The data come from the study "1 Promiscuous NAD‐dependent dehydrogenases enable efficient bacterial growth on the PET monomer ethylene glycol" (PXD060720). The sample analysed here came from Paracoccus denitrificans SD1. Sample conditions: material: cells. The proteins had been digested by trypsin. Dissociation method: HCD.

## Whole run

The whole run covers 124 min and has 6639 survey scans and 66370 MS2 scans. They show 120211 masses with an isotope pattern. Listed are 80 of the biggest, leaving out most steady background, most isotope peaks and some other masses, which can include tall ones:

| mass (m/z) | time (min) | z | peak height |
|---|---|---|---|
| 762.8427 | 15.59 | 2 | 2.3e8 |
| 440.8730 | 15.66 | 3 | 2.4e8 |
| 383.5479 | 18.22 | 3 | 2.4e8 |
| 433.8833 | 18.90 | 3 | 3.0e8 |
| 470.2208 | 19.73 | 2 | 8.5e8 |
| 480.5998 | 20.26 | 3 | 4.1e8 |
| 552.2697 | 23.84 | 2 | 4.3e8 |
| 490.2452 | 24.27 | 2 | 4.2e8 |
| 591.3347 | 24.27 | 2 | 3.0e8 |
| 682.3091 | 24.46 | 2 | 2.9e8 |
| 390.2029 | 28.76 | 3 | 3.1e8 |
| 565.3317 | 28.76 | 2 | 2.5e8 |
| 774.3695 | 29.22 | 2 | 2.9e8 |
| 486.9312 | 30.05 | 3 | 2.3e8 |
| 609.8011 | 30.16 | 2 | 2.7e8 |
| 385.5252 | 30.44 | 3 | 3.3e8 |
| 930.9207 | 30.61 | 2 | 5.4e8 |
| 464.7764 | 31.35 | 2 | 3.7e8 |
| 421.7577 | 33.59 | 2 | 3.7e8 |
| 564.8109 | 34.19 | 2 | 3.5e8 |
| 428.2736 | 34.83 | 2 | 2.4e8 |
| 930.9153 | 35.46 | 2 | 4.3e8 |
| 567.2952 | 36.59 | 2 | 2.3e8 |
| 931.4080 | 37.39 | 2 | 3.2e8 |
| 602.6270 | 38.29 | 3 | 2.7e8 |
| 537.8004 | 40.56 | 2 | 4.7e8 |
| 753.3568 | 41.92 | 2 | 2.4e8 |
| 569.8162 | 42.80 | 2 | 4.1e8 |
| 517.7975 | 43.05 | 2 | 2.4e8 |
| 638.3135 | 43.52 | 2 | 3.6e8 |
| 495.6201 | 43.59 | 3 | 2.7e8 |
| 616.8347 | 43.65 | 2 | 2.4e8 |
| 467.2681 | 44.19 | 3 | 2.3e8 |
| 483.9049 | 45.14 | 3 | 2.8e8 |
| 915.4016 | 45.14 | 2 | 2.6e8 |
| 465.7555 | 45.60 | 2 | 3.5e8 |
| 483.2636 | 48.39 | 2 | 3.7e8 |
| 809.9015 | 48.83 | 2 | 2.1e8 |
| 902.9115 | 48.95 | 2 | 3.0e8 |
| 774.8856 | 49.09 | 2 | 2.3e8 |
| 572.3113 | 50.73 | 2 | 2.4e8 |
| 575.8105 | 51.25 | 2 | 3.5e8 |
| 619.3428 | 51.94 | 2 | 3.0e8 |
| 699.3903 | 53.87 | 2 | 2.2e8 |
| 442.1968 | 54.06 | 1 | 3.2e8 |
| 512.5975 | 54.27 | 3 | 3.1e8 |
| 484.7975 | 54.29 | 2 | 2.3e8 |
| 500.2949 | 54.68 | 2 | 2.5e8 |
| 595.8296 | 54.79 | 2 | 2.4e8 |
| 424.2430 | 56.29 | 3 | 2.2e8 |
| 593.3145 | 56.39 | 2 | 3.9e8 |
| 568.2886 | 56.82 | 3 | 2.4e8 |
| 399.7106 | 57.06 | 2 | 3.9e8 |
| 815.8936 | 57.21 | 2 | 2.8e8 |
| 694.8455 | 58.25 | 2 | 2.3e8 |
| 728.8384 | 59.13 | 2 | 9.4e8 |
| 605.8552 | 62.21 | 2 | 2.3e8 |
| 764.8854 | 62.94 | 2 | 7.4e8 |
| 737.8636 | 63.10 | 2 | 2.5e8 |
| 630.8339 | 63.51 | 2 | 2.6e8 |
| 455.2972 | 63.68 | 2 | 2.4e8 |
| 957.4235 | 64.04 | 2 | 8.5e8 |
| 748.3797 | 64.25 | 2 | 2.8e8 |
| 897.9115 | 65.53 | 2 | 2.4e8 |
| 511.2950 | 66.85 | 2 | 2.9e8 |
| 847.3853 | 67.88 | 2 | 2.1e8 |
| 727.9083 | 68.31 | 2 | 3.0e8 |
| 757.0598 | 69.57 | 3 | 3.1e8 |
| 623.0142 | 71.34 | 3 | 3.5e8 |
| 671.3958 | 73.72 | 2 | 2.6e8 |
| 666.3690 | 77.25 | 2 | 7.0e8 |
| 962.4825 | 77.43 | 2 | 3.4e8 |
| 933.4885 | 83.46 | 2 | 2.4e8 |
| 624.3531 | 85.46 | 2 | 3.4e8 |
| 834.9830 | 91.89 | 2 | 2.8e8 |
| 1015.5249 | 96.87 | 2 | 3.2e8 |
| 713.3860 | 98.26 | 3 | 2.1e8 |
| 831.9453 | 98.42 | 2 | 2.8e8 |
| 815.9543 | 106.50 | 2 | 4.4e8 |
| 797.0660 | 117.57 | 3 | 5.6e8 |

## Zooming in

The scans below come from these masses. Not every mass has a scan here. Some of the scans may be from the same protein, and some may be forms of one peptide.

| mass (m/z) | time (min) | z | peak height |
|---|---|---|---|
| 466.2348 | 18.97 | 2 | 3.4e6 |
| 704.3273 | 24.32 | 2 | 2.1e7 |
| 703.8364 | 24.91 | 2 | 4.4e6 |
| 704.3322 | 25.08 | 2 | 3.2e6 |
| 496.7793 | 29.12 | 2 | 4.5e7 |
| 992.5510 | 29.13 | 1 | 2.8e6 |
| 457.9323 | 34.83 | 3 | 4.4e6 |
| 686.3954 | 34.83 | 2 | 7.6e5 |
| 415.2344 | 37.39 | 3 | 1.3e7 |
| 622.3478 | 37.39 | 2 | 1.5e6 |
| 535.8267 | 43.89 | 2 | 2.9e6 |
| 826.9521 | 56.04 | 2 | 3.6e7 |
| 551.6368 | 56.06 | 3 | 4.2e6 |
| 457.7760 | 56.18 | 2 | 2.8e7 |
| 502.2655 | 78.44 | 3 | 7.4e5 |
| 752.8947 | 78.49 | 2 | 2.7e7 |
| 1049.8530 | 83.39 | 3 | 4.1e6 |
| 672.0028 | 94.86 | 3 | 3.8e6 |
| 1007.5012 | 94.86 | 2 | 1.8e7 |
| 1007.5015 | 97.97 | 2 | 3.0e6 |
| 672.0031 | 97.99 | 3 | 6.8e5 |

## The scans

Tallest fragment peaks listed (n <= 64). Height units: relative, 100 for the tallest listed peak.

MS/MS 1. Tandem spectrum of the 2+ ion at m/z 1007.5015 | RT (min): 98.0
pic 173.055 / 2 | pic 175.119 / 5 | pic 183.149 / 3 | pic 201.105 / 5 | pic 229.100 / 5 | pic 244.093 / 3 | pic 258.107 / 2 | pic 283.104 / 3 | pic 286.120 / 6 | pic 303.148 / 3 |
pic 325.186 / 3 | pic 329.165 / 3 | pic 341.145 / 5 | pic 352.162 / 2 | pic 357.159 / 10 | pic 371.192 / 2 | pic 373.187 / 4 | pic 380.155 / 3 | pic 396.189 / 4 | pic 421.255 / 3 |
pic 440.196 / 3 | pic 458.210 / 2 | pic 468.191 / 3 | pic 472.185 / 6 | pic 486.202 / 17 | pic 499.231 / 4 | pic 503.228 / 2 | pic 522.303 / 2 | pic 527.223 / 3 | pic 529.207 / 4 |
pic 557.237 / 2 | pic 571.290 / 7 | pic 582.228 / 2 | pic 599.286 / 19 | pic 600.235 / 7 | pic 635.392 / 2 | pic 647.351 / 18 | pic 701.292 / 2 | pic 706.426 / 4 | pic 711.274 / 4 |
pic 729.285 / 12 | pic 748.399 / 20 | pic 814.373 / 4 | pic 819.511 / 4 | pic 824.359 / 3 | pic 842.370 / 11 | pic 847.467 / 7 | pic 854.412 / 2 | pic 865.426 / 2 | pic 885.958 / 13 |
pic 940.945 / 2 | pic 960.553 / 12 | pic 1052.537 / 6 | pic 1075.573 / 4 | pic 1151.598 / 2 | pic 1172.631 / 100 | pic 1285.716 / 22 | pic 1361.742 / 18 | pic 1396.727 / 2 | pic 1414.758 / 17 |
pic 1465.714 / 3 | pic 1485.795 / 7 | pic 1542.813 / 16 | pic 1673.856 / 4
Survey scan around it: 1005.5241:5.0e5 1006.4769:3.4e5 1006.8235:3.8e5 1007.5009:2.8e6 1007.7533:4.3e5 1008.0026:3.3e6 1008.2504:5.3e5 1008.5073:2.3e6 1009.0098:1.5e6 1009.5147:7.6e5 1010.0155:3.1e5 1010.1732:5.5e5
Peak identities: {"y(1)": 175.119, "y(3)": 421.255, "y(5)": 647.351, "y(6)": 748.399, "y(7)": 847.467, "y(8)": 960.553, "y(9)": 1075.573, "y(10)": 1172.631, "y(11)": 1285.716, "y(12)": 1414.758, "y(13)": 1485.795, "y(14)": 1542.813, "y(15)": 1673.856, "y(16)²⁺": 885.958, "b(2)": 173.055, "b(3)": 244.093, "b(4)": 341.145, "b(5)": 472.185, "b(6)": 529.207, "b(8)": 729.285, "b(9)": 842.370, "b(7)-H2O": 582.228, "b(8)-H2O": 711.274, "b(9)-H2O": 824.359, "a(8)": 701.292, "a(9)": 814.373, "internal PM-CO": 201.105, "internal PM": 229.100, "internal GAE": 258.107, "internal PMG": 286.120, "internal GAPM": 357.159, "internal GAEL": 371.192, "internal PMGAE": 486.202, "internal PMGAEL": 599.286}
Best hit: DGAPMGAELPDLVTPEFVR
Estimated probability: 99%
Also possible: none found

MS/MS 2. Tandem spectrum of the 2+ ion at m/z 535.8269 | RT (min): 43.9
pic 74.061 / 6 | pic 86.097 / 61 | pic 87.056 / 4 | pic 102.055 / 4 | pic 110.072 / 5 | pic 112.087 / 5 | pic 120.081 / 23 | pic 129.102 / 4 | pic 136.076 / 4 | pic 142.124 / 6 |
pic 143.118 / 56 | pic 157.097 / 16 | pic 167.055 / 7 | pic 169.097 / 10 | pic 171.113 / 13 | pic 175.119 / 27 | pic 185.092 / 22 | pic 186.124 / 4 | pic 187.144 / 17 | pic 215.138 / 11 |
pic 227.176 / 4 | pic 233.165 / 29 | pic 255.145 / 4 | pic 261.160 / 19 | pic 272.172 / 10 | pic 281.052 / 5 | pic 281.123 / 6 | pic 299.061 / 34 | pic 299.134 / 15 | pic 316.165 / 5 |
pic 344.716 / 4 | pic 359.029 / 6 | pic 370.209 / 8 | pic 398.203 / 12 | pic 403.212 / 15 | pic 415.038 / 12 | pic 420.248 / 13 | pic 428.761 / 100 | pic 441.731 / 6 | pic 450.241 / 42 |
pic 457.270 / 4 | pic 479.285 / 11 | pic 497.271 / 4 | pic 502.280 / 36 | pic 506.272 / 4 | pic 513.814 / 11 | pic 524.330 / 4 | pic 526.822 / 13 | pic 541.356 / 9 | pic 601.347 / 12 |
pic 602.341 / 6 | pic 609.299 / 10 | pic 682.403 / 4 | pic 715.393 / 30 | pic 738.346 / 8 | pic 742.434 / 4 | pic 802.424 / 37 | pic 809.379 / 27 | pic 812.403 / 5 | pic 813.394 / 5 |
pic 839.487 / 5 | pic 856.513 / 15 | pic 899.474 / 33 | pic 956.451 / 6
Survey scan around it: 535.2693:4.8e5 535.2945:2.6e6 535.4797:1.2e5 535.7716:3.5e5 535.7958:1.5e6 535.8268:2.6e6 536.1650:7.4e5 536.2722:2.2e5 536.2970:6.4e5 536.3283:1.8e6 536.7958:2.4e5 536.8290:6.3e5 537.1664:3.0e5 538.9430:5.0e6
Peak identities: {"y(1)": 175.119, "y(4)": 541.356, "y(5)²⁺": 344.716, "y(7)": 856.513, "y(7)²⁺": 428.761, "y(8)²⁺": 479.285, "b(2)": 215.138, "y(4)-NH3": 524.330, "y(6)-NH3": 742.434, "y(7)-NH3": 839.487, "y(7)-NH3²⁺": 420.248, "a(2)": 187.144, "precursor-H2O²⁺": 526.822, "internal PAF": 316.165, "internal PAFPLR": 682.403, "T immonium": 74.061, "L/I immonium": 86.097, "R-NH3 immonium": 112.087, "F immonium": 120.081}
Best hit: LTPAFPLRR
Estimated probability: 98%
Also possible: none found
Likely co-fragmented peptide: LFAEGETFR [z=2] - b(2) 261.160, y(5) 609.299, y(6) 738.346, y(7) 809.379, y(8) 956.451

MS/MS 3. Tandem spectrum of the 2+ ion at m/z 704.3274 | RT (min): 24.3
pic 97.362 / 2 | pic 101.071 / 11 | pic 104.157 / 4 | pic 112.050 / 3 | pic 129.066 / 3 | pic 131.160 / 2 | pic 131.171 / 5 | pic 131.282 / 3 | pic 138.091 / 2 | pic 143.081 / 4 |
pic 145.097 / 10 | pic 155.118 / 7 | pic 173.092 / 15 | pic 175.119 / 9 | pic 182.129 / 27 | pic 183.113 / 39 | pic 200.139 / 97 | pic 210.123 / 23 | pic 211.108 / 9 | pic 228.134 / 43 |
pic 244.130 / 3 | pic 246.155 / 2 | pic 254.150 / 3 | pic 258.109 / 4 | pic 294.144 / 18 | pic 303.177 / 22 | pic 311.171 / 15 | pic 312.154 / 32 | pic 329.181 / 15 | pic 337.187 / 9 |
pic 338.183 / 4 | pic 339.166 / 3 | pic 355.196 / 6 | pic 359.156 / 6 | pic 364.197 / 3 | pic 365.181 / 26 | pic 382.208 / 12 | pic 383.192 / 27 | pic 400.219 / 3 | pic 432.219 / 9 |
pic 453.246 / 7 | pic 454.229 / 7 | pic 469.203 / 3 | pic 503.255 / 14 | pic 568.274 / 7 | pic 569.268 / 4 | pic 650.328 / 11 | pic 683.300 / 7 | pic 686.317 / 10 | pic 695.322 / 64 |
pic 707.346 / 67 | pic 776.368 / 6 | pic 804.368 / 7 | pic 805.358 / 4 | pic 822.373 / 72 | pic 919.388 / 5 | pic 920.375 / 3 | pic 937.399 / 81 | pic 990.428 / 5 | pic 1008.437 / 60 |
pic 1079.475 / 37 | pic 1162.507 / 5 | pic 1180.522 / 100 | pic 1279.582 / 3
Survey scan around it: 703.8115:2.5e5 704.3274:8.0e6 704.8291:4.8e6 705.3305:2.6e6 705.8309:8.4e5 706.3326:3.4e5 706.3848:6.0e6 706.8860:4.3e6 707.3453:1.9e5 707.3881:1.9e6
Peak identities: {"y(1)": 175.119, "y(2)": 246.155, "y(3)": 303.177, "y(4)": 432.219, "y(5)": 503.255, "y(6)": 650.328, "y(7)": 707.346, "y(8)": 822.373, "y(9)": 937.399, "y(9)²⁺": 469.203, "y(10)": 1008.437, "y(11)": 1079.475, "y(12)": 1180.522, "y(13)": 1279.582, "b(2)": 228.134, "b(3)": 329.181, "b(4)": 400.219, "b(12)": 1162.507, "y(8)-H2O": 804.368, "y(9)-H2O": 919.388, "y(9)-NH3": 920.375, "y(10)-H2O": 990.428, "b(2)-H2O": 210.123, "b(2)-NH3": 211.108, "b(3)-H2O": 311.171, "b(3)-NH3": 312.154, "b(4)-H2O": 382.208, "b(4)-NH3": 383.192, "b(5)-H2O": 453.246, "b(5)-NH3": 454.229, "b(6)-H2O": 568.274, "b(7)-H2O": 683.300, "a(1)": 101.071, "a(2)": 200.139, "precursor-H2O²⁺": 695.322, "internal GA": 129.066, "internal AA": 143.081, "internal TA-CO": 145.097, "internal TA": 173.092, "internal TAA": 244.130, "internal AAD": 258.109, "internal TAAD": 359.156}
Best hit: QVTAADN(deam)GFAEGAR
Estimated probability: 99%
Also possible: none found

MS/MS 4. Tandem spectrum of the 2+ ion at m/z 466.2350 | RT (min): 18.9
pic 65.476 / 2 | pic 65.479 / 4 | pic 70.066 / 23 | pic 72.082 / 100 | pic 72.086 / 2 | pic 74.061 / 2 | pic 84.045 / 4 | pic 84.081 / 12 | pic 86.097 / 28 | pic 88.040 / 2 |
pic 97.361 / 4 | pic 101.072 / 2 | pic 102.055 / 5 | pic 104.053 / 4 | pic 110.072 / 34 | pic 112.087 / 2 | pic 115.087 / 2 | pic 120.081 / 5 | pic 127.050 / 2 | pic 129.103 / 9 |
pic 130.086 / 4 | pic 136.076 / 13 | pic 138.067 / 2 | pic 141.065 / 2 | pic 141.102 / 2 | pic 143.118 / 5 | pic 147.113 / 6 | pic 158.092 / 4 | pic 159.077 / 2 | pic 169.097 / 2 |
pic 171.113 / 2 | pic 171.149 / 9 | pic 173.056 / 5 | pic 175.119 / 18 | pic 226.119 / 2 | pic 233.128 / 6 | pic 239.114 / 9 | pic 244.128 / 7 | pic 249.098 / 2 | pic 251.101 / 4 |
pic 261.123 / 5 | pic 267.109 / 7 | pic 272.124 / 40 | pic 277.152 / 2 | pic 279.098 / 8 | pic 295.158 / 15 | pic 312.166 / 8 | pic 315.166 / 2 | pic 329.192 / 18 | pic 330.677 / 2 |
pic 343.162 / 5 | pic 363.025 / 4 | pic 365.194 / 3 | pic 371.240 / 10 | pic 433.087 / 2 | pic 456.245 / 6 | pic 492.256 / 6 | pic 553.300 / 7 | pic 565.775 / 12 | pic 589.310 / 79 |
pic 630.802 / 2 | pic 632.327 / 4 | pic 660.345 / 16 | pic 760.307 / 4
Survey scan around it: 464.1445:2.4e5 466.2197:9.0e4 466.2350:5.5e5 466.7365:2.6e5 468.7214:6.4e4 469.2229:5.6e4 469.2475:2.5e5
Peak identities: {"y(1)": 175.119, "y(3)": 329.192, "y(4)": 492.256, "y(5)": 589.310, "y(5)²⁺": 295.158, "y(6)": 660.345, "y(6)²⁺": 330.677, "b(2)": 173.056, "b(3)": 272.124, "b(4)": 343.162, "y(1)-NH3": 158.092, "y(3)-NH3": 312.166, "a(3)": 244.128, "a(4)": 315.166, "internal AP-CO": 141.102, "internal VA-CO": 143.118, "internal AP": 169.097, "internal VA": 171.113, "internal PY-CO": 233.128, "internal PY": 261.123, "P immonium": 70.066, "V immonium": 72.082, "D immonium": 88.040, "R-NH3 immonium": 112.087, "Y immonium": 136.076}
Best hit: GDVAPYPGR
Estimated probability: 99%
Also possible: none found

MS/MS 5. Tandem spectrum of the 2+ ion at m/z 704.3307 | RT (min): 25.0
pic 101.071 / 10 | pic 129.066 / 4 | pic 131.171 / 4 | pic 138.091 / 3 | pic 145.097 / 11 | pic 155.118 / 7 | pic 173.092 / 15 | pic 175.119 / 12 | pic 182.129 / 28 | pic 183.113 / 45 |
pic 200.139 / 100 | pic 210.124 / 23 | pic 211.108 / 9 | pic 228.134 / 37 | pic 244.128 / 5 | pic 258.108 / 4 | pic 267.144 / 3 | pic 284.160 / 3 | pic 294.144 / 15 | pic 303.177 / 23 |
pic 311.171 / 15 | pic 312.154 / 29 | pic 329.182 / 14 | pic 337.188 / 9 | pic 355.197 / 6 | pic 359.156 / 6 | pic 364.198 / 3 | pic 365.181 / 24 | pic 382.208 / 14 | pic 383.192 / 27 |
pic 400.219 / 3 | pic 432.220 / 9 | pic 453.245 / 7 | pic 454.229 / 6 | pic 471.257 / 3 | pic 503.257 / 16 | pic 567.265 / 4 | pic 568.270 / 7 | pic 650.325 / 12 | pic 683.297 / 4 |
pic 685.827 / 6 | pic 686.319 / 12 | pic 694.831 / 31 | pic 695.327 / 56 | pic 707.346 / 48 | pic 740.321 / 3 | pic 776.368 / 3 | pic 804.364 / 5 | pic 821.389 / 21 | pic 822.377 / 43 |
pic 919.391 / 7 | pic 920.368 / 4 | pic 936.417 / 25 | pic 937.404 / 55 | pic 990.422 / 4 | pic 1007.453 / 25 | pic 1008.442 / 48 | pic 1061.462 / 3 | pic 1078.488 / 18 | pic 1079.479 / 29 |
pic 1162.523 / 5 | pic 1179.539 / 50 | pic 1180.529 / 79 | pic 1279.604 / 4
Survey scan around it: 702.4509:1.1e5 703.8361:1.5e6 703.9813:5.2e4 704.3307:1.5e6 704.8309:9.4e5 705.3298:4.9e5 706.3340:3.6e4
The same precursor as scan 3. The peaks in common include that scan's y(6), y(7), y(8), y(9), y(10), y(11), y(12) and y(13).
Peak identities: {"y(1)": 175.119, "y(3)": 303.177, "y(4)": 432.220, "y(5)": 503.257, "y(6)": 650.325, "y(7)": 707.346, "y(8)": 822.377, "y(9)": 937.404, "y(10)": 1008.442, "y(11)": 1079.479, "y(12)": 1180.529, "y(13)": 1279.604, "b(2)": 228.134, "b(3)": 329.182, "b(4)": 400.219, "b(5)": 471.257, "y(8)-H2O": 804.364, "y(9)-H2O": 919.391, "y(9)-NH3": 920.368, "y(10)-H2O": 990.422, "y(11)-H2O": 1061.462, "b(2)-H2O": 210.124, "b(2)-NH3": 211.108, "b(3)-H2O": 311.171, "b(3)-NH3": 312.154, "b(4)-H2O": 382.208, "b(4)-NH3": 383.192, "b(5)-H2O": 453.245, "b(5)-NH3": 454.229, "b(6)-H2O": 568.270, "b(7)-H2O": 683.297, "b(8)-H2O": 740.321, "a(1)": 101.071, "a(2)": 200.139, "precursor-H2O²⁺": 695.327, "internal GA": 129.066, "internal TA-CO": 145.097, "internal TA": 173.092, "internal TAA": 244.128, "internal AAD": 258.108, "internal TAAD": 359.156}
Best hit: QVTAADN(deam)GFAEGAR
Estimated probability: 99%
Also possible: none found

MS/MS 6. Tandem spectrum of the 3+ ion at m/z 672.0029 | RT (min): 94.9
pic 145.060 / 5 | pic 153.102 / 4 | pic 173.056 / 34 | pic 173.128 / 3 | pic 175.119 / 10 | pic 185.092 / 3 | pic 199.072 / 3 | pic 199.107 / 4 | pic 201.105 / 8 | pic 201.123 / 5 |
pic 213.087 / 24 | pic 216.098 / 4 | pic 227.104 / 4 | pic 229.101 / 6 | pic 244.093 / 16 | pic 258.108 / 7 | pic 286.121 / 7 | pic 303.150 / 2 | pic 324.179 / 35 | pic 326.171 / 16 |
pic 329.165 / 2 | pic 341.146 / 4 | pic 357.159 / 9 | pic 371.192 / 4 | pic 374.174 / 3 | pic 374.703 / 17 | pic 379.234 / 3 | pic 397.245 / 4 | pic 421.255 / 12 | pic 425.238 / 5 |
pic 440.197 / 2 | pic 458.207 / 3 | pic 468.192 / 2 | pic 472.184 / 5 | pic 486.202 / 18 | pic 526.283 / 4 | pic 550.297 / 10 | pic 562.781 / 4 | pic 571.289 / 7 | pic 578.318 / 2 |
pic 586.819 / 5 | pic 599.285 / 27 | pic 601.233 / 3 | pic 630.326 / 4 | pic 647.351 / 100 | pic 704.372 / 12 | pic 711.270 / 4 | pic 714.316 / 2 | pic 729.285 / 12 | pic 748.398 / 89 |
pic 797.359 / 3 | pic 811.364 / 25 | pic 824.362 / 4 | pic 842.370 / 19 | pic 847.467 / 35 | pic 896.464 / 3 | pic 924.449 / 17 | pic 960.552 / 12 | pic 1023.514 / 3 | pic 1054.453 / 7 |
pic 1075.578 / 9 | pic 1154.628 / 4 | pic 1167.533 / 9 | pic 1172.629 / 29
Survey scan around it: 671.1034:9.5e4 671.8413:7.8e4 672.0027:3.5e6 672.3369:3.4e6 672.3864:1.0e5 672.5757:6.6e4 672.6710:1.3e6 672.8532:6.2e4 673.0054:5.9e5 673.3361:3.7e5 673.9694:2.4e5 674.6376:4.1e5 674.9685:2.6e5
The same neutral mass as scan 1, at another charge, but 3 min earlier. Shared peaks include that scan's y(1), y(3), y(5), y(6), y(7), y(8), y(9) and y(10).
Peak identities: {"y(1)": 175.119, "y(3)": 421.255, "y(4)": 550.297, "y(5)": 647.351, "y(5)²⁺": 324.179, "y(6)": 748.398, "y(6)²⁺": 374.703, "y(7)": 847.467, "y(8)": 960.552, "y(9)": 1075.578, "y(10)": 1172.629, "y(10)²⁺": 586.819, "b(2)": 173.056, "b(3)": 244.093, "b(4)": 341.146, "b(5)": 472.184, "b(8)": 729.285, "b(9)": 842.370, "b(11)": 1054.453, "b(12)": 1167.533, "y(5)-NH3": 630.326, "y(10)-H2O": 1154.628, "b(8)-H2O": 711.270, "b(9)-H2O": 824.362, "a(2)": 145.060, "a(3)": 216.098, "internal VT-CO": 173.128, "internal PD-CO": 185.092, "internal TP": 199.107, "internal PM-CO": 201.105, "internal VT": 201.123, "internal PD": 213.087, "internal PE": 227.104, "internal PM": 229.101, "internal GAE": 258.108, "internal PMG": 286.121, "internal LPD": 326.171, "internal GAPM": 357.159, "internal GAEL": 371.192, "internal PEF": 374.174, "internal PDLV": 425.238, "internal PMGAE": 486.202, "internal PDLVT": 526.283, "internal PMGAEL": 599.285}
Best hit: DGAPMGAELPDLVTPEFVR
Estimated probability: 99%
Also possible: none found

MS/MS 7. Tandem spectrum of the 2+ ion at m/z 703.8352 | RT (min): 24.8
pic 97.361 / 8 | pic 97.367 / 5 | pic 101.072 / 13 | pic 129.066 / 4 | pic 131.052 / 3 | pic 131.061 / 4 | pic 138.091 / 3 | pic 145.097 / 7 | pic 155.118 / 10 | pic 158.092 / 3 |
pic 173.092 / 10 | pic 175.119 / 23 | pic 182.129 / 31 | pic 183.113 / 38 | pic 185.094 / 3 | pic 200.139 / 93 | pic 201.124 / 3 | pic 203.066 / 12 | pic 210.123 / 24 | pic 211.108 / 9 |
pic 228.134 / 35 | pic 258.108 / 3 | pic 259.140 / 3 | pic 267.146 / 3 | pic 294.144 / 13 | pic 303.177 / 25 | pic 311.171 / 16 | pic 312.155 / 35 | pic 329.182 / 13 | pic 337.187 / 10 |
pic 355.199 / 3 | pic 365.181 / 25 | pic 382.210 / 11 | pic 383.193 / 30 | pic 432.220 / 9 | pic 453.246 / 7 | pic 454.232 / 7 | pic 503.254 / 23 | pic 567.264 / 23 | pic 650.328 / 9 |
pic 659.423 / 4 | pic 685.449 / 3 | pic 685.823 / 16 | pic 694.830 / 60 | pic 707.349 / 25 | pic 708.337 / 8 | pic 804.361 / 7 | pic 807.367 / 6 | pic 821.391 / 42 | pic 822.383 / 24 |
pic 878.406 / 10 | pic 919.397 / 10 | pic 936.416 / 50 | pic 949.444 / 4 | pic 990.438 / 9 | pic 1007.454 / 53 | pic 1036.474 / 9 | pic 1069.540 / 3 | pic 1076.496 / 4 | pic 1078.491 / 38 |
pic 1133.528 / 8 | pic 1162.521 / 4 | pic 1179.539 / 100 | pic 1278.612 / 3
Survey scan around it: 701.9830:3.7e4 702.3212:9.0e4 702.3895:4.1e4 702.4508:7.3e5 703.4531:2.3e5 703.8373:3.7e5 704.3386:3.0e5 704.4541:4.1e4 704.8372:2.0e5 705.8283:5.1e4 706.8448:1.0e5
Relative to scan 3, this peptide measures about 0.98 Da lighter. Recurring here: scan 3's b(2), b(3), y(1), y(3), y(4), y(5), y(6) and y(7). Moved by the same mass: scan 3's y(8) to 821.391, y(9) to 936.416, y(10) to 1007.454, y(11) to 1078.491, y(12) to 1179.539.
Peak identities: {"y(1)": 175.119, "y(3)": 303.177, "y(4)": 432.220, "y(5)": 503.254, "y(6)": 650.328, "y(7)": 707.349, "y(8)": 821.391, "y(9)": 936.416, "y(10)": 1007.454, "y(11)": 1078.491, "y(12)": 1179.539, "y(13)": 1278.612, "b(2)": 228.134, "b(3)": 329.182, "y(1)-NH3": 158.092, "y(8)-NH3": 804.361, "y(9)-NH3": 919.397, "y(12)-NH3": 1162.521, "b(2)-H2O": 210.123, "b(2)-NH3": 211.108, "b(3)-H2O": 311.171, "b(3)-NH3": 312.155, "b(4)-H2O": 382.210, "b(4)-NH3": 383.193, "b(5)-H2O": 453.246, "b(5)-NH3": 454.232, "a(1)": 101.072, "a(2)": 200.139, "precursor-H2O²⁺": 694.830, "internal GA": 129.066, "internal TA-CO": 145.097, "internal TA": 173.092, "internal VT-H2O": 183.113, "internal VT": 201.124, "internal AAD": 258.108}
Best hit: QVTAADNGFAEGAR
Estimated probability: 99%
Also possible: none found

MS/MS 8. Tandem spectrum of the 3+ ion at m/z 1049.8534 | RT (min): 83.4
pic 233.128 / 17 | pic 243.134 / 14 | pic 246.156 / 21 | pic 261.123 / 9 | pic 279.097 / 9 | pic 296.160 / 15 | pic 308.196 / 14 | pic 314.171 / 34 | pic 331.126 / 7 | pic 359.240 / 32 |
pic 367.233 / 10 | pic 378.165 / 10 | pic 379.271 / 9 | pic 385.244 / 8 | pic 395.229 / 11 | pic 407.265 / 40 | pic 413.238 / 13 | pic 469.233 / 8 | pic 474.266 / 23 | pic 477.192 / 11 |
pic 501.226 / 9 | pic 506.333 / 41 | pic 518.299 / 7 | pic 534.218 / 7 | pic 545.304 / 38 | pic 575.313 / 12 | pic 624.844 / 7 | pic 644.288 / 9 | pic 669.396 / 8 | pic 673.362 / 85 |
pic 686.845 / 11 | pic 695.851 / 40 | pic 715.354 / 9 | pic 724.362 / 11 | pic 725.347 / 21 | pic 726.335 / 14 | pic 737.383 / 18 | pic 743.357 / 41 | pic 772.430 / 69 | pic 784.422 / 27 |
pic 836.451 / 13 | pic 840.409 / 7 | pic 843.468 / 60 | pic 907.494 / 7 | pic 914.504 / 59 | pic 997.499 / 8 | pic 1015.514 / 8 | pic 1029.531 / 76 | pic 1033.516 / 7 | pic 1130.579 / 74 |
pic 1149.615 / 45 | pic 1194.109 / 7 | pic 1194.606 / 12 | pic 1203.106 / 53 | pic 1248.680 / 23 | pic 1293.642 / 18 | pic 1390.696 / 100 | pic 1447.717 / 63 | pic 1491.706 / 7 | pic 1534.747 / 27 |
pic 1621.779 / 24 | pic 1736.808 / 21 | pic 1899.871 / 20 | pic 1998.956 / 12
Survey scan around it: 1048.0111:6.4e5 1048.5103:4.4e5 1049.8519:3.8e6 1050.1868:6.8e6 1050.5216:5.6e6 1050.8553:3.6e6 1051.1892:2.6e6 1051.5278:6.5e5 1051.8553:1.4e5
Peak identities: {"y(2)": 246.156, "y(3)": 359.240, "y(4)": 474.266, "y(5)": 545.304, "y(6)": 673.362, "y(7)": 772.430, "y(8)": 843.468, "y(9)": 914.504, "y(10)": 1029.531, "y(11)": 1130.579, "y(12)": 1293.642, "y(13)": 1390.696, "y(13)²⁺": 695.851, "y(14)": 1447.717, "y(14)²⁺": 724.362, "y(15)": 1534.747, "y(16)": 1621.779, "y(17)": 1736.808, "y(18)": 1899.871, "y(19)": 1998.956, "y(23)²⁺": 1203.106, "b(2)": 243.134, "b(3)": 314.171, "b(4)": 413.238, "b(7)": 743.357, "b(8)": 840.409, "b(11)": 1149.615, "b(12)": 1248.680, "y(13)-H2O²⁺": 686.845, "y(14)-H2O²⁺": 715.354, "b(3)-H2O": 296.160, "b(4)-H2O": 395.229, "b(7)-H2O": 725.347, "b(7)-NH3": 726.335, "b(10)-NH3": 1033.516, "a(4)": 385.244, "internal PY-CO": 233.128, "internal PY": 261.123, "internal YD": 279.097, "internal PPL": 308.196, "internal SNE": 331.126, "internal VYD": 378.165, "internal PPLV": 407.265, "internal PPLVV": 506.333, "internal PPLVVY": 669.396}
Best hit: EIAVSNEPPLVVYDSSGPYTDAAVQADIAR
Estimated probability: 99%
Also possible: none found

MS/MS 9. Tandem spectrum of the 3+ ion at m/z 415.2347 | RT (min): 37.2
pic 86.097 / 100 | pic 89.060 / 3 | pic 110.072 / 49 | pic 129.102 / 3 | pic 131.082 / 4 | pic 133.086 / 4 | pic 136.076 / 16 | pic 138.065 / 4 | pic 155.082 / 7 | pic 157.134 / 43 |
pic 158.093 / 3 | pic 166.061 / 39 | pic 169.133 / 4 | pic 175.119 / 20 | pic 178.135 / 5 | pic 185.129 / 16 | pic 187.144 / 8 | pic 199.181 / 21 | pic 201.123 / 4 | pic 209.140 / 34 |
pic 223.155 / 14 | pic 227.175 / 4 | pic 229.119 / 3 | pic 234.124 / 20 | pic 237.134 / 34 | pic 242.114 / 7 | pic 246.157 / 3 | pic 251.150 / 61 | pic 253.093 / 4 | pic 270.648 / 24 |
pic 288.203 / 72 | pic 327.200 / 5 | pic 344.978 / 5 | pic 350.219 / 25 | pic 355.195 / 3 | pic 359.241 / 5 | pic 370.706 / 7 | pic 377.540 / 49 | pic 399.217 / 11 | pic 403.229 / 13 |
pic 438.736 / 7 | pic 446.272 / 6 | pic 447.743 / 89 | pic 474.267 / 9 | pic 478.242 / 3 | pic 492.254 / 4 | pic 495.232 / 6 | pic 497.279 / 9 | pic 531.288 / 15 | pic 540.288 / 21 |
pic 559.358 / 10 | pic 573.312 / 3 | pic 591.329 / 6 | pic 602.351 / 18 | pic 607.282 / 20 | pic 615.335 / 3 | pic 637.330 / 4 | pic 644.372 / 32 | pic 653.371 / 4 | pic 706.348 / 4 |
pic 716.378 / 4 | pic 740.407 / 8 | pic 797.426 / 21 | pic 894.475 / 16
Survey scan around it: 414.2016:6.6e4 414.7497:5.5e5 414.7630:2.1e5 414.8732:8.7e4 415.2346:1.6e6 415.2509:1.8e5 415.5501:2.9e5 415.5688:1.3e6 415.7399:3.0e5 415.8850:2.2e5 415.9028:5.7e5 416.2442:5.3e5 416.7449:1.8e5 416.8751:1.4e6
Peak identities: {"y(1)": 175.119, "y(2)": 288.203, "y(3)": 403.229, "y(4)": 540.288, "y(4)²⁺": 270.648, "y(5)": 653.371, "y(6)": 740.407, "y(6)²⁺": 370.706, "y(7)": 797.426, "y(7)²⁺": 399.217, "y(8)": 894.475, "y(8)²⁺": 447.743, "y(9)²⁺": 497.279, "y(10)³⁺": 377.540, "b(2)": 251.150, "b(3)": 350.219, "b(6)": 591.329, "y(1)-NH3": 158.093, "y(8)-H2O²⁺": 438.736, "b(6)-H2O": 573.312, "a(2)": 223.155, "internal PG": 155.082, "internal SL": 201.123, "internal HV-CO": 209.140, "internal DI": 229.119, "internal HV": 237.134, "internal PGS": 242.114, "internal HD": 253.093, "internal PGSL": 355.195, "internal PGSLH": 492.254, "internal PGSLHD": 607.282, "L/I immonium": 86.097, "H immonium": 110.072}
Best hit: IHVPGSLHDIR
Estimated probability: 99%
Also possible: none found

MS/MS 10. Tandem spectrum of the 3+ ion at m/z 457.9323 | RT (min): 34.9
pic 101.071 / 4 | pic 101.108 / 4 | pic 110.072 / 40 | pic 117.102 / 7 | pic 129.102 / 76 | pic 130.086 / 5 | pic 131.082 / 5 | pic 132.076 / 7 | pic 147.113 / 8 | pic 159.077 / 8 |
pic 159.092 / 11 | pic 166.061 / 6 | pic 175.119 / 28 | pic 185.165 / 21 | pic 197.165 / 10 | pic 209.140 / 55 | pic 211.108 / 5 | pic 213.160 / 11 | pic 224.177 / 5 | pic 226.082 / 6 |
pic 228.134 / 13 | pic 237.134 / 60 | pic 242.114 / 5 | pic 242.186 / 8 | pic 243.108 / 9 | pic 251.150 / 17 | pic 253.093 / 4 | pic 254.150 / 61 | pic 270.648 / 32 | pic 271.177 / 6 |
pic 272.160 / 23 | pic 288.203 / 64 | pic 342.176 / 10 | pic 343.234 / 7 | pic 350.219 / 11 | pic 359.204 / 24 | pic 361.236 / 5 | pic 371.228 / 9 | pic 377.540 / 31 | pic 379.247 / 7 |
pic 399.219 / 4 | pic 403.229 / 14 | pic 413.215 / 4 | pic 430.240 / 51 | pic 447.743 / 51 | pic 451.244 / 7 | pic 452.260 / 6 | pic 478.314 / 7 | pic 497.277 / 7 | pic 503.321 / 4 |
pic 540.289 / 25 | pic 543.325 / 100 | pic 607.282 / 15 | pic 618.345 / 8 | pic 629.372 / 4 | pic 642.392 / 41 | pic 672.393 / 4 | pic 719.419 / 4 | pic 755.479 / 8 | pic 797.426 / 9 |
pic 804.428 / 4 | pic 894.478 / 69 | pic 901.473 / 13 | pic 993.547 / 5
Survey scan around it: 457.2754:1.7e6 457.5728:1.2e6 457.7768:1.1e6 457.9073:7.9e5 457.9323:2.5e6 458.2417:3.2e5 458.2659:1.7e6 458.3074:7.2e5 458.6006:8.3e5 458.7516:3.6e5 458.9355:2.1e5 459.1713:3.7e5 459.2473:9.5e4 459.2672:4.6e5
Compared with scan 9, this peptide measures about 128.09 Da heavier. The peaks in common include that scan's y(4), y(4)²⁺, y(7), y(7)²⁺, y(8), y(8)²⁺, y(9)²⁺ and y(10)³⁺. Shifted by that mass: that scan's b(2) to 379.247 (b(3) here), b(3) to 478.314 (b(4) here), b(6) to 719.419 (b(7) here).
Peak identities: {"y(1)": 175.119, "y(2)": 288.203, "y(3)": 403.229, "y(4)": 540.289, "y(4)²⁺": 270.648, "y(7)": 797.426, "y(7)²⁺": 399.219, "y(8)": 894.478, "y(8)²⁺": 447.743, "y(9)": 993.547, "y(9)²⁺": 497.277, "y(10)³⁺": 377.540, "b(2)": 242.186, "b(3)": 379.247, "b(4)": 478.314, "b(7)": 719.419, "y(2)-NH3": 271.177, "b(2)-H2O": 224.177, "b(3)-H2O": 361.236, "a(1)": 101.108, "precursor-NH3³⁺": 452.260, "internal PGS": 242.114, "internal VPG": 254.150, "internal IHV": 350.219, "internal PGSLHD": 607.282, "H immonium": 110.072}
Best hit: KIHVPGSLHDIR
Estimated probability: 99%
Also possible: none found
Likely co-fragmented peptide: GTLVLAPSR [z=2] - b(2) 159.077, b(3) 272.160, y(3) 359.204, b(4) 371.228, y(4) 430.240, y(5) 543.325, y(6) 642.392, y(7) 755.479

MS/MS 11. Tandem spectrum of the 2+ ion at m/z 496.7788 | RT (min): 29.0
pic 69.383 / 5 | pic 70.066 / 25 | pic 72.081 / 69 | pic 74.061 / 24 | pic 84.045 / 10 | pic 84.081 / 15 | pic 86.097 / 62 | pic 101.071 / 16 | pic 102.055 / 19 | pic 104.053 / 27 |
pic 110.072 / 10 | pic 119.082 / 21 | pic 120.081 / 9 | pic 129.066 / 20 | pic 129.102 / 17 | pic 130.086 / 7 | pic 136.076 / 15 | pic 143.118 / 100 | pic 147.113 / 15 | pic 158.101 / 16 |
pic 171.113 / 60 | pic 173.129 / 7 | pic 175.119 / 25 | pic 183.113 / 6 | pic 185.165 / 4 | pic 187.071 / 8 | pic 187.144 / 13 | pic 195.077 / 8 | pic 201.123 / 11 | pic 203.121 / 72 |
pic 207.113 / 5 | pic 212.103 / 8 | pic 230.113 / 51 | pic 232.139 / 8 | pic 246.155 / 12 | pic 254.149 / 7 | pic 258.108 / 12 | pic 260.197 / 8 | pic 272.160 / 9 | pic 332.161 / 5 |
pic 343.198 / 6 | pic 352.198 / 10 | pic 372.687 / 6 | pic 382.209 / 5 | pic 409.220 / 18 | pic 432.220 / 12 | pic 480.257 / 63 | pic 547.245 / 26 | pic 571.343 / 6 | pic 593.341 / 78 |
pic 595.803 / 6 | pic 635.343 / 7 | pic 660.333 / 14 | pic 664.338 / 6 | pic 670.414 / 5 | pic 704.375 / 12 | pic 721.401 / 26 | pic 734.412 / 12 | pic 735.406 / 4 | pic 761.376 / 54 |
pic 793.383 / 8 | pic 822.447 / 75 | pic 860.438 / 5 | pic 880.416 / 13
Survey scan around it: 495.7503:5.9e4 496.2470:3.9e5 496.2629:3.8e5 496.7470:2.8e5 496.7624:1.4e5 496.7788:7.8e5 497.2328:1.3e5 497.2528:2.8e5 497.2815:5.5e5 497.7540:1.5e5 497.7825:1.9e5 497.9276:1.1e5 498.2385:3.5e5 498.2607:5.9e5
Peak identities: {"y(1)": 175.119, "y(2)": 246.155, "y(3)": 409.220, "y(4)": 480.257, "y(5)": 593.341, "y(6)": 721.401, "y(7)": 822.447, "b(2)": 171.113, "b(3)": 272.160, "y(6)-NH3": 704.375, "b(3)-H2O": 254.149, "b(4)-H2O": 382.209, "a(2)": 143.118, "internal VT-CO": 173.129, "internal VT-H2O": 183.113, "internal VT": 201.123, "internal TQ-H2O": 212.103, "internal TQ": 230.113, "internal TQL": 343.198, "V immonium": 72.081, "T immonium": 74.061, "Q-NH3 immonium": 84.045, "L/I immonium": 86.097, "Q immonium": 101.071, "Y immonium": 136.076}
Best hit: AVTQLAYAR
Estimated probability: 99%
Also possible: none found
Likely co-fragmented peptide: MVTLDAEGR [z=2] - y(2) 232.139, b(3) 332.161, y(4) 432.220, y(5) 547.245, y(6) 660.333, y(7) 761.376

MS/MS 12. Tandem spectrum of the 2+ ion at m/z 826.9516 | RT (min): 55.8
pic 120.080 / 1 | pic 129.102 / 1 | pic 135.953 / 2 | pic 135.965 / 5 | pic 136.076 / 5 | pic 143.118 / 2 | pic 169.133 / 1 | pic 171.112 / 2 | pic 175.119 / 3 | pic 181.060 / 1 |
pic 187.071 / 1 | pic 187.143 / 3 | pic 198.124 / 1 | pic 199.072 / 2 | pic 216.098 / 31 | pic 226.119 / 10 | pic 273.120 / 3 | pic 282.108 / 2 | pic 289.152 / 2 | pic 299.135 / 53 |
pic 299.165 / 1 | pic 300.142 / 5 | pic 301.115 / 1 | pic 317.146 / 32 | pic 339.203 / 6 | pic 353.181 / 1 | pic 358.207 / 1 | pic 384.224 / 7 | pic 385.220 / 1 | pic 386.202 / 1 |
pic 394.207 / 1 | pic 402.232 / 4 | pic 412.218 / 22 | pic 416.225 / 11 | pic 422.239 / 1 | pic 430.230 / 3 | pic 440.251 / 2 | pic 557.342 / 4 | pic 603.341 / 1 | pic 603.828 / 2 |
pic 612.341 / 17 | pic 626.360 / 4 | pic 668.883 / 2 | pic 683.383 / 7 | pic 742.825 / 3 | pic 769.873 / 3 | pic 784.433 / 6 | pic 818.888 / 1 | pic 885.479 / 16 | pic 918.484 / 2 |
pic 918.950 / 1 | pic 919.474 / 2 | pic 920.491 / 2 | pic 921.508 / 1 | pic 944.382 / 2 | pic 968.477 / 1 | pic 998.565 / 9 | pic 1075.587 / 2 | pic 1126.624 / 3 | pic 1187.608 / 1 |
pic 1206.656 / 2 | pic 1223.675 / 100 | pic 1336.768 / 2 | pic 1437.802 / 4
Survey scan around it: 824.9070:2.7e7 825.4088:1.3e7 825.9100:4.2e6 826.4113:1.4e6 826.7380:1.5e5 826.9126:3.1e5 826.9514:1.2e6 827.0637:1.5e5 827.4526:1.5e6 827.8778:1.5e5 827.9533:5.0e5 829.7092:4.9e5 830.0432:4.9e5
Peak identities: {"y(1)": 175.119, "y(4)": 416.225, "y(6)": 626.360, "y(7)": 683.383, "y(8)": 784.433, "y(9)": 885.479, "y(10)": 998.565, "y(11)": 1126.624, "y(12)": 1223.675, "y(12)²⁺": 612.341, "y(13)": 1336.768, "y(13)²⁺": 668.883, "y(14)": 1437.802, "b(2)": 216.098, "b(3)": 317.146, "b(4)": 430.230, "y(12)-NH3": 1206.656, "y(12)-H2O²⁺": 603.341, "y(12)-NH3²⁺": 603.828, "b(2)-NH3": 199.072, "b(3)-H2O": 299.135, "b(4)-H2O": 412.218, "a(3)": 289.152, "a(4)": 402.232, "internal PQ-CO": 198.124, "internal PQ": 226.119, "internal IPQ": 339.203, "internal QTIP": 440.251}
Best hit: SQTIPQITTGPLPGSR
Estimated probability: 99%
Also possible: none found

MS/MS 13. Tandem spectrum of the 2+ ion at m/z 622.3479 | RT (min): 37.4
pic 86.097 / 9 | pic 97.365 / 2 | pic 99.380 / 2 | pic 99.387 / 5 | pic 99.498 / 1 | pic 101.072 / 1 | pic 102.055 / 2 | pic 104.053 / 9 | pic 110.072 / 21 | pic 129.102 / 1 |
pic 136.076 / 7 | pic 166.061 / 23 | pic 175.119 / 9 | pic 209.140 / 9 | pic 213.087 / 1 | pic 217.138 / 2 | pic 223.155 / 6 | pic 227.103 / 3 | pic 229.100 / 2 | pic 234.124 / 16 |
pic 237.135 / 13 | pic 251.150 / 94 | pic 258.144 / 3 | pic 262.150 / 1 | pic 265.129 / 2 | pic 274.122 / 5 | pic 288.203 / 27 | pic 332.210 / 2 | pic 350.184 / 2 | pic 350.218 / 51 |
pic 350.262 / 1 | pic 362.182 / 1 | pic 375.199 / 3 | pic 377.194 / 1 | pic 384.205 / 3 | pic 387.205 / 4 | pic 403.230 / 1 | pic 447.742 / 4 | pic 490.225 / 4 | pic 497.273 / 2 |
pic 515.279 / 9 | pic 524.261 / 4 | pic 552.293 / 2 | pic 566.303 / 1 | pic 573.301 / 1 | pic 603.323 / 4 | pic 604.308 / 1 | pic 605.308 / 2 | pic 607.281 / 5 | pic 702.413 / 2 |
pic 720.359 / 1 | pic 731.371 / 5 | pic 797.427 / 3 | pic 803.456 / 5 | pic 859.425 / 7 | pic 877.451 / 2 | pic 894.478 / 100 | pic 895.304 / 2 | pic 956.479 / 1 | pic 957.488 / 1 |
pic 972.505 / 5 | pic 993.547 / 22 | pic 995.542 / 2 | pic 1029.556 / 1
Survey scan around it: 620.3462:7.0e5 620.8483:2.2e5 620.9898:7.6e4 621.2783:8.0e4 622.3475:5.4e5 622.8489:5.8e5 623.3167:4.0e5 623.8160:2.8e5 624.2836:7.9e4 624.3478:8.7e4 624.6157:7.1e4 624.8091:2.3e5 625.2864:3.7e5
Same neutral mass as scan 9, in a different charge state and at about the same time. The peaks in common include scan 9's b(3), y(1), y(2), y(3), y(7), y(8), y(8)²⁺ and y(9)²⁺.
Peak identities: {"y(1)": 175.119, "y(2)": 288.203, "y(3)": 403.230, "y(7)": 797.427, "y(8)": 894.478, "y(8)²⁺": 447.742, "y(9)": 993.547, "y(9)²⁺": 497.273, "b(2)": 251.150, "b(3)": 350.218, "y(8)-NH3": 877.451, "b(3)-H2O": 332.210, "a(2)": 223.155, "internal HV-CO": 209.140, "internal HV": 237.135, "internal GSL": 258.144, "internal PGSLHD": 607.281, "L/I immonium": 86.097, "H immonium": 110.072}
Best hit: IHVPGSLHDIR
Estimated probability: 99%
Also possible: none found

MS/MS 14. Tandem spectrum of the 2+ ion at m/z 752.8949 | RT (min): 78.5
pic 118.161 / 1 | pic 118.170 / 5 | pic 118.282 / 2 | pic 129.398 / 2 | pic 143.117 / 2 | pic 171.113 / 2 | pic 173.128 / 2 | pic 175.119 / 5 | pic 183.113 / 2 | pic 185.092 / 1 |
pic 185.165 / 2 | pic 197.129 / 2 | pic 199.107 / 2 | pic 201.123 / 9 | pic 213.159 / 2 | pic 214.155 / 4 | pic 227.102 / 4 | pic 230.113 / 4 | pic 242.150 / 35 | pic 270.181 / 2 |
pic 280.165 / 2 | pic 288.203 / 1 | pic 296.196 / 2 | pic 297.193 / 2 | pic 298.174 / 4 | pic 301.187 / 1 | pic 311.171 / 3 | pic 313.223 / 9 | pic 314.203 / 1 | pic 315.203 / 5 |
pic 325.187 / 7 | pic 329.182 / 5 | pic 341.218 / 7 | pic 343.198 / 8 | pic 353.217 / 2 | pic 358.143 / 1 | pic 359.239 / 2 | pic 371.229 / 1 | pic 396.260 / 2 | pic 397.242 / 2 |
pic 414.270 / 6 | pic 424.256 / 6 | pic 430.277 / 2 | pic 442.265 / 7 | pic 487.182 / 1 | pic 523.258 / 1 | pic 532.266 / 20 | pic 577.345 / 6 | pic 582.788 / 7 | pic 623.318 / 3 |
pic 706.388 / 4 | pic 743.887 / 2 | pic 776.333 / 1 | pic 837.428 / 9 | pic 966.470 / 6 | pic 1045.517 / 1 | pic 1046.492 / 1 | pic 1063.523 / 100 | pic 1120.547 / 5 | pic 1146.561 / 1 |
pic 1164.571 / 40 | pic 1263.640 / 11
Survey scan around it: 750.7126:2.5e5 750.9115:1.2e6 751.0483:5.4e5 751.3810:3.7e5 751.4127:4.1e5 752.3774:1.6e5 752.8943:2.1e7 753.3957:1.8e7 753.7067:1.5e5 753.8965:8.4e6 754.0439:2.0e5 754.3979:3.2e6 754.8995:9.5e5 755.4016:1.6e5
Peak identities: {"y(1)": 175.119, "y(2)": 288.203, "y(3)": 359.239, "y(4)": 430.277, "y(5)": 577.345, "y(6)": 706.388, "y(7)": 837.428, "y(8)": 966.470, "y(9)": 1063.523, "y(9)²⁺": 532.266, "y(10)": 1164.571, "y(10)²⁺": 582.788, "y(11)": 1263.640, "b(3)": 242.150, "b(4)": 341.218, "b(5)": 442.265, "y(9)-H2O": 1045.517, "y(9)-NH3": 1046.492, "y(9)-H2O²⁺": 523.258, "y(11)-H2O²⁺": 623.318, "b(5)-H2O": 424.256, "a(3)": 214.155, "a(4)": 313.223, "a(5)": 414.270, "precursor-H2O²⁺": 743.887, "internal GI-CO": 143.117, "internal GI": 171.113, "internal VT-CO": 173.128, "internal VT-H2O": 183.113, "internal IV-CO": 185.165, "internal TP": 199.107, "internal VT": 201.123, "internal IV": 213.159, "internal PE": 227.102, "internal GIV": 270.181, "internal VTP-H2O": 280.165, "internal VTP": 298.174, "internal PEM": 358.143, "internal GIVT": 371.229, "internal PEME": 487.182}
Best hit: AGIVTPEMEFAAIR
Estimated probability: 99%
Also possible: none found

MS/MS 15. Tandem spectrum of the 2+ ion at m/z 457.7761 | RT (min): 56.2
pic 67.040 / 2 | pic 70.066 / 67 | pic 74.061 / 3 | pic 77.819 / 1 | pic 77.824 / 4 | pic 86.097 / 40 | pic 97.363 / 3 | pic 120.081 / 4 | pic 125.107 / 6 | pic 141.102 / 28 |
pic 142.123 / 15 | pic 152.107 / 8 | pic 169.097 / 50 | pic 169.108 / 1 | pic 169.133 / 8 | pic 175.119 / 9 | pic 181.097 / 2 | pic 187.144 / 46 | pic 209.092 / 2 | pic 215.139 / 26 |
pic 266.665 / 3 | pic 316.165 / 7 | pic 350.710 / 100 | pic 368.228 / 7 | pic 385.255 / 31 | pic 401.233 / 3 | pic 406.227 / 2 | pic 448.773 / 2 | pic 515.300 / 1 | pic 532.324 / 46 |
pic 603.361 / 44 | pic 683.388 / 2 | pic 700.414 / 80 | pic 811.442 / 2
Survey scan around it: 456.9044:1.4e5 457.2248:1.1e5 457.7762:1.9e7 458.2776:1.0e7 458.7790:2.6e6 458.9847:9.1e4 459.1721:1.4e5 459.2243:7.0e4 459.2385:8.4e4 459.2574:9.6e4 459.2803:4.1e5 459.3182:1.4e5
Compared with scan 2, this peptide measures about 156.10 Da lighter. The peaks in common include scan 2's b(2) and y(1). Shifted by that mass, divided by the ion's charge: scan 2's y(4) to 385.255 (y(3) here), y(5)²⁺ to 266.665 (y(4)²⁺ here), y(7) to 700.414 (y(6) here), y(7)²⁺ to 350.710 (y(6)²⁺ here), y(8)²⁺ to 401.233 (y(7)²⁺ here).
Peak identities: {"y(1)": 175.119, "y(3)": 385.255, "y(4)": 532.324, "y(4)²⁺": 266.665, "y(5)": 603.361, "y(6)": 700.414, "y(6)²⁺": 350.710, "y(7)²⁺": 401.233, "b(2)": 215.139, "y(3)-NH3": 368.228, "y(4)-NH3": 515.300, "y(6)-NH3": 683.388, "a(2)": 187.144, "precursor-H2O²⁺": 448.773, "internal PA-CO": 141.102, "internal PA": 169.097, "internal PAF": 316.165, "P immonium": 70.066, "T immonium": 74.061, "L/I immonium": 86.097, "F immonium": 120.081}
Best hit: LTPAFPLR
Estimated probability: 99%
Also possible: none found

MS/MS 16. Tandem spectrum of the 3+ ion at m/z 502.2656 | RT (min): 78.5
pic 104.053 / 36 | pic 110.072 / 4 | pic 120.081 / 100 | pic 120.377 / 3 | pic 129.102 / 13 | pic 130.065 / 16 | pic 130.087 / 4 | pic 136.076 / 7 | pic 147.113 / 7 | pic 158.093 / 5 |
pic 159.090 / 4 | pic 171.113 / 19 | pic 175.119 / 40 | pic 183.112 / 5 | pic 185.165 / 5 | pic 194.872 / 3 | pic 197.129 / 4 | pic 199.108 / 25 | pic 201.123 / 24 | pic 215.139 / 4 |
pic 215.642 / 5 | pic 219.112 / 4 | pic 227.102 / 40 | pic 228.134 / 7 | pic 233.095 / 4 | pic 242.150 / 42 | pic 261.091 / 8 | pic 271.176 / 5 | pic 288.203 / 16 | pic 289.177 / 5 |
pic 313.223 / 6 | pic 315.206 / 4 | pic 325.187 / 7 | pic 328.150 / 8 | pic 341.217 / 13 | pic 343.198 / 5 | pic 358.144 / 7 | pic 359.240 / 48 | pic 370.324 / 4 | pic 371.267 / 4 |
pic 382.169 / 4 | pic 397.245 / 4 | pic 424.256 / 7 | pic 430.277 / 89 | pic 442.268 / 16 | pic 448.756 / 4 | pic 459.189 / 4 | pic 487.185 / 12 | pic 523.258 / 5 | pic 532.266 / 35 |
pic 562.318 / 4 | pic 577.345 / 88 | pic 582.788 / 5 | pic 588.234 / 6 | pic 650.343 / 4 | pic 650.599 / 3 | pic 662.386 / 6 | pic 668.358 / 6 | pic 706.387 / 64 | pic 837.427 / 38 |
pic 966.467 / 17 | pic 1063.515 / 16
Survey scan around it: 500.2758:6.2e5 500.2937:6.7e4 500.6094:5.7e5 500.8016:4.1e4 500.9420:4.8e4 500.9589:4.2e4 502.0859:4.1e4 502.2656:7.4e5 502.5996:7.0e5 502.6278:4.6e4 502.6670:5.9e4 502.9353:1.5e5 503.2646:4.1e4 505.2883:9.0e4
The same neutral mass as scan 14, at another charge and at about the same time. Recurring here: that scan's y(4), y(5), y(6), y(7), y(8), y(9), y(9)²⁺ and y(10)²⁺.
Peak identities: {"y(1)": 175.119, "y(2)": 288.203, "y(3)": 359.240, "y(4)": 430.277, "y(4)²⁺": 215.642, "y(5)": 577.345, "y(5)²⁺": 289.177, "y(6)": 706.387, "y(7)": 837.427, "y(8)": 966.467, "y(9)": 1063.515, "y(9)²⁺": 532.266, "y(10)²⁺": 582.788, "b(3)": 242.150, "b(4)": 341.217, "b(5)": 442.268, "b(7)": 668.358, "y(1)-NH3": 158.093, "y(2)-NH3": 271.176, "y(9)-H2O²⁺": 523.258, "b(5)-H2O": 424.256, "b(7)-H2O": 650.343, "a(4)": 313.223, "internal GI": 171.113, "internal VT-H2O": 183.112, "internal TP": 199.108, "internal VT": 201.123, "internal FA": 219.112, "internal PE": 227.102, "internal EM-CO": 233.095, "internal EM": 261.091, "internal TPE": 328.150, "internal PEM": 358.144, "internal TPEM": 459.189, "internal PEME": 487.185, "M immonium": 104.053, "F immonium": 120.081}
Best hit: AGIVTPEMEFAAIR
Estimated probability: 99%
Also possible: none found

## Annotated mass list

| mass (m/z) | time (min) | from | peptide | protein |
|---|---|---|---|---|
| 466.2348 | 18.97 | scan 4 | GDVAPYPGR | thiC |
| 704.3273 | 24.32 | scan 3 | QVTAADN(deam)GFAEGAR | thiC |
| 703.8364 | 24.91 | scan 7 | QVTAADNGFAEGAR | thiC |
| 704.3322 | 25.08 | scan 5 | QVTAADN(deam)GFAEGAR | thiC |
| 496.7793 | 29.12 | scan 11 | AVTQLAYAR | thiC |
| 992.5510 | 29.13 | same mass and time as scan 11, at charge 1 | AVTQLAYAR | thiC |
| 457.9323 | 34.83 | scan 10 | KIHVPGSLHDIR | thiC |
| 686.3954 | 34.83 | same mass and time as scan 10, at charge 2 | KIHVPGSLHDIR | thiC |
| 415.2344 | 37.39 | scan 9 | IHVPGSLHDIR | thiC |
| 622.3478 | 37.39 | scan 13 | IHVPGSLHDIR | thiC |
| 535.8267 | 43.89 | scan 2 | LTPAFPLRR | thiC |
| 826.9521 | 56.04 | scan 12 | SQTIPQITTGPLPGSR | thiC |
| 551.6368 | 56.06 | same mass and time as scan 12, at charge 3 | SQTIPQITTGPLPGSR | thiC |
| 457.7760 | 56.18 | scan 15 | LTPAFPLR | thiC |
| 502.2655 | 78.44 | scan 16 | AGIVTPEMEFAAIR | thiC |
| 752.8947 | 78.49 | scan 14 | AGIVTPEMEFAAIR | thiC |
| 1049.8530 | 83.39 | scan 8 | EIAVSNEPPLVVYDSSGPYTDAAVQADIAR | thiC |
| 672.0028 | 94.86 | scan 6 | DGAPMGAELPDLVTPEFVR | thiC |
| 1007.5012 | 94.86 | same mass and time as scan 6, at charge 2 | DGAPMGAELPDLVTPEFVR | thiC |
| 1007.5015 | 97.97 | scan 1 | DGAPMGAELPDLVTPEFVR | thiC |
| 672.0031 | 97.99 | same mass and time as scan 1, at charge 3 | DGAPMGAELPDLVTPEFVR | thiC |

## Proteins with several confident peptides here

- Scans 1, 2, 3, 4, 5, 6, 7, 8, 9, 10, 11, 12, 13, 14, 15 and 16: 11 peptides of Phosphomethylpyrimidine synthase (thiC, A1B684). These scans cover residues 2-29, 34-63, 77-108, 118-140 and 152-170 of its 599 residues.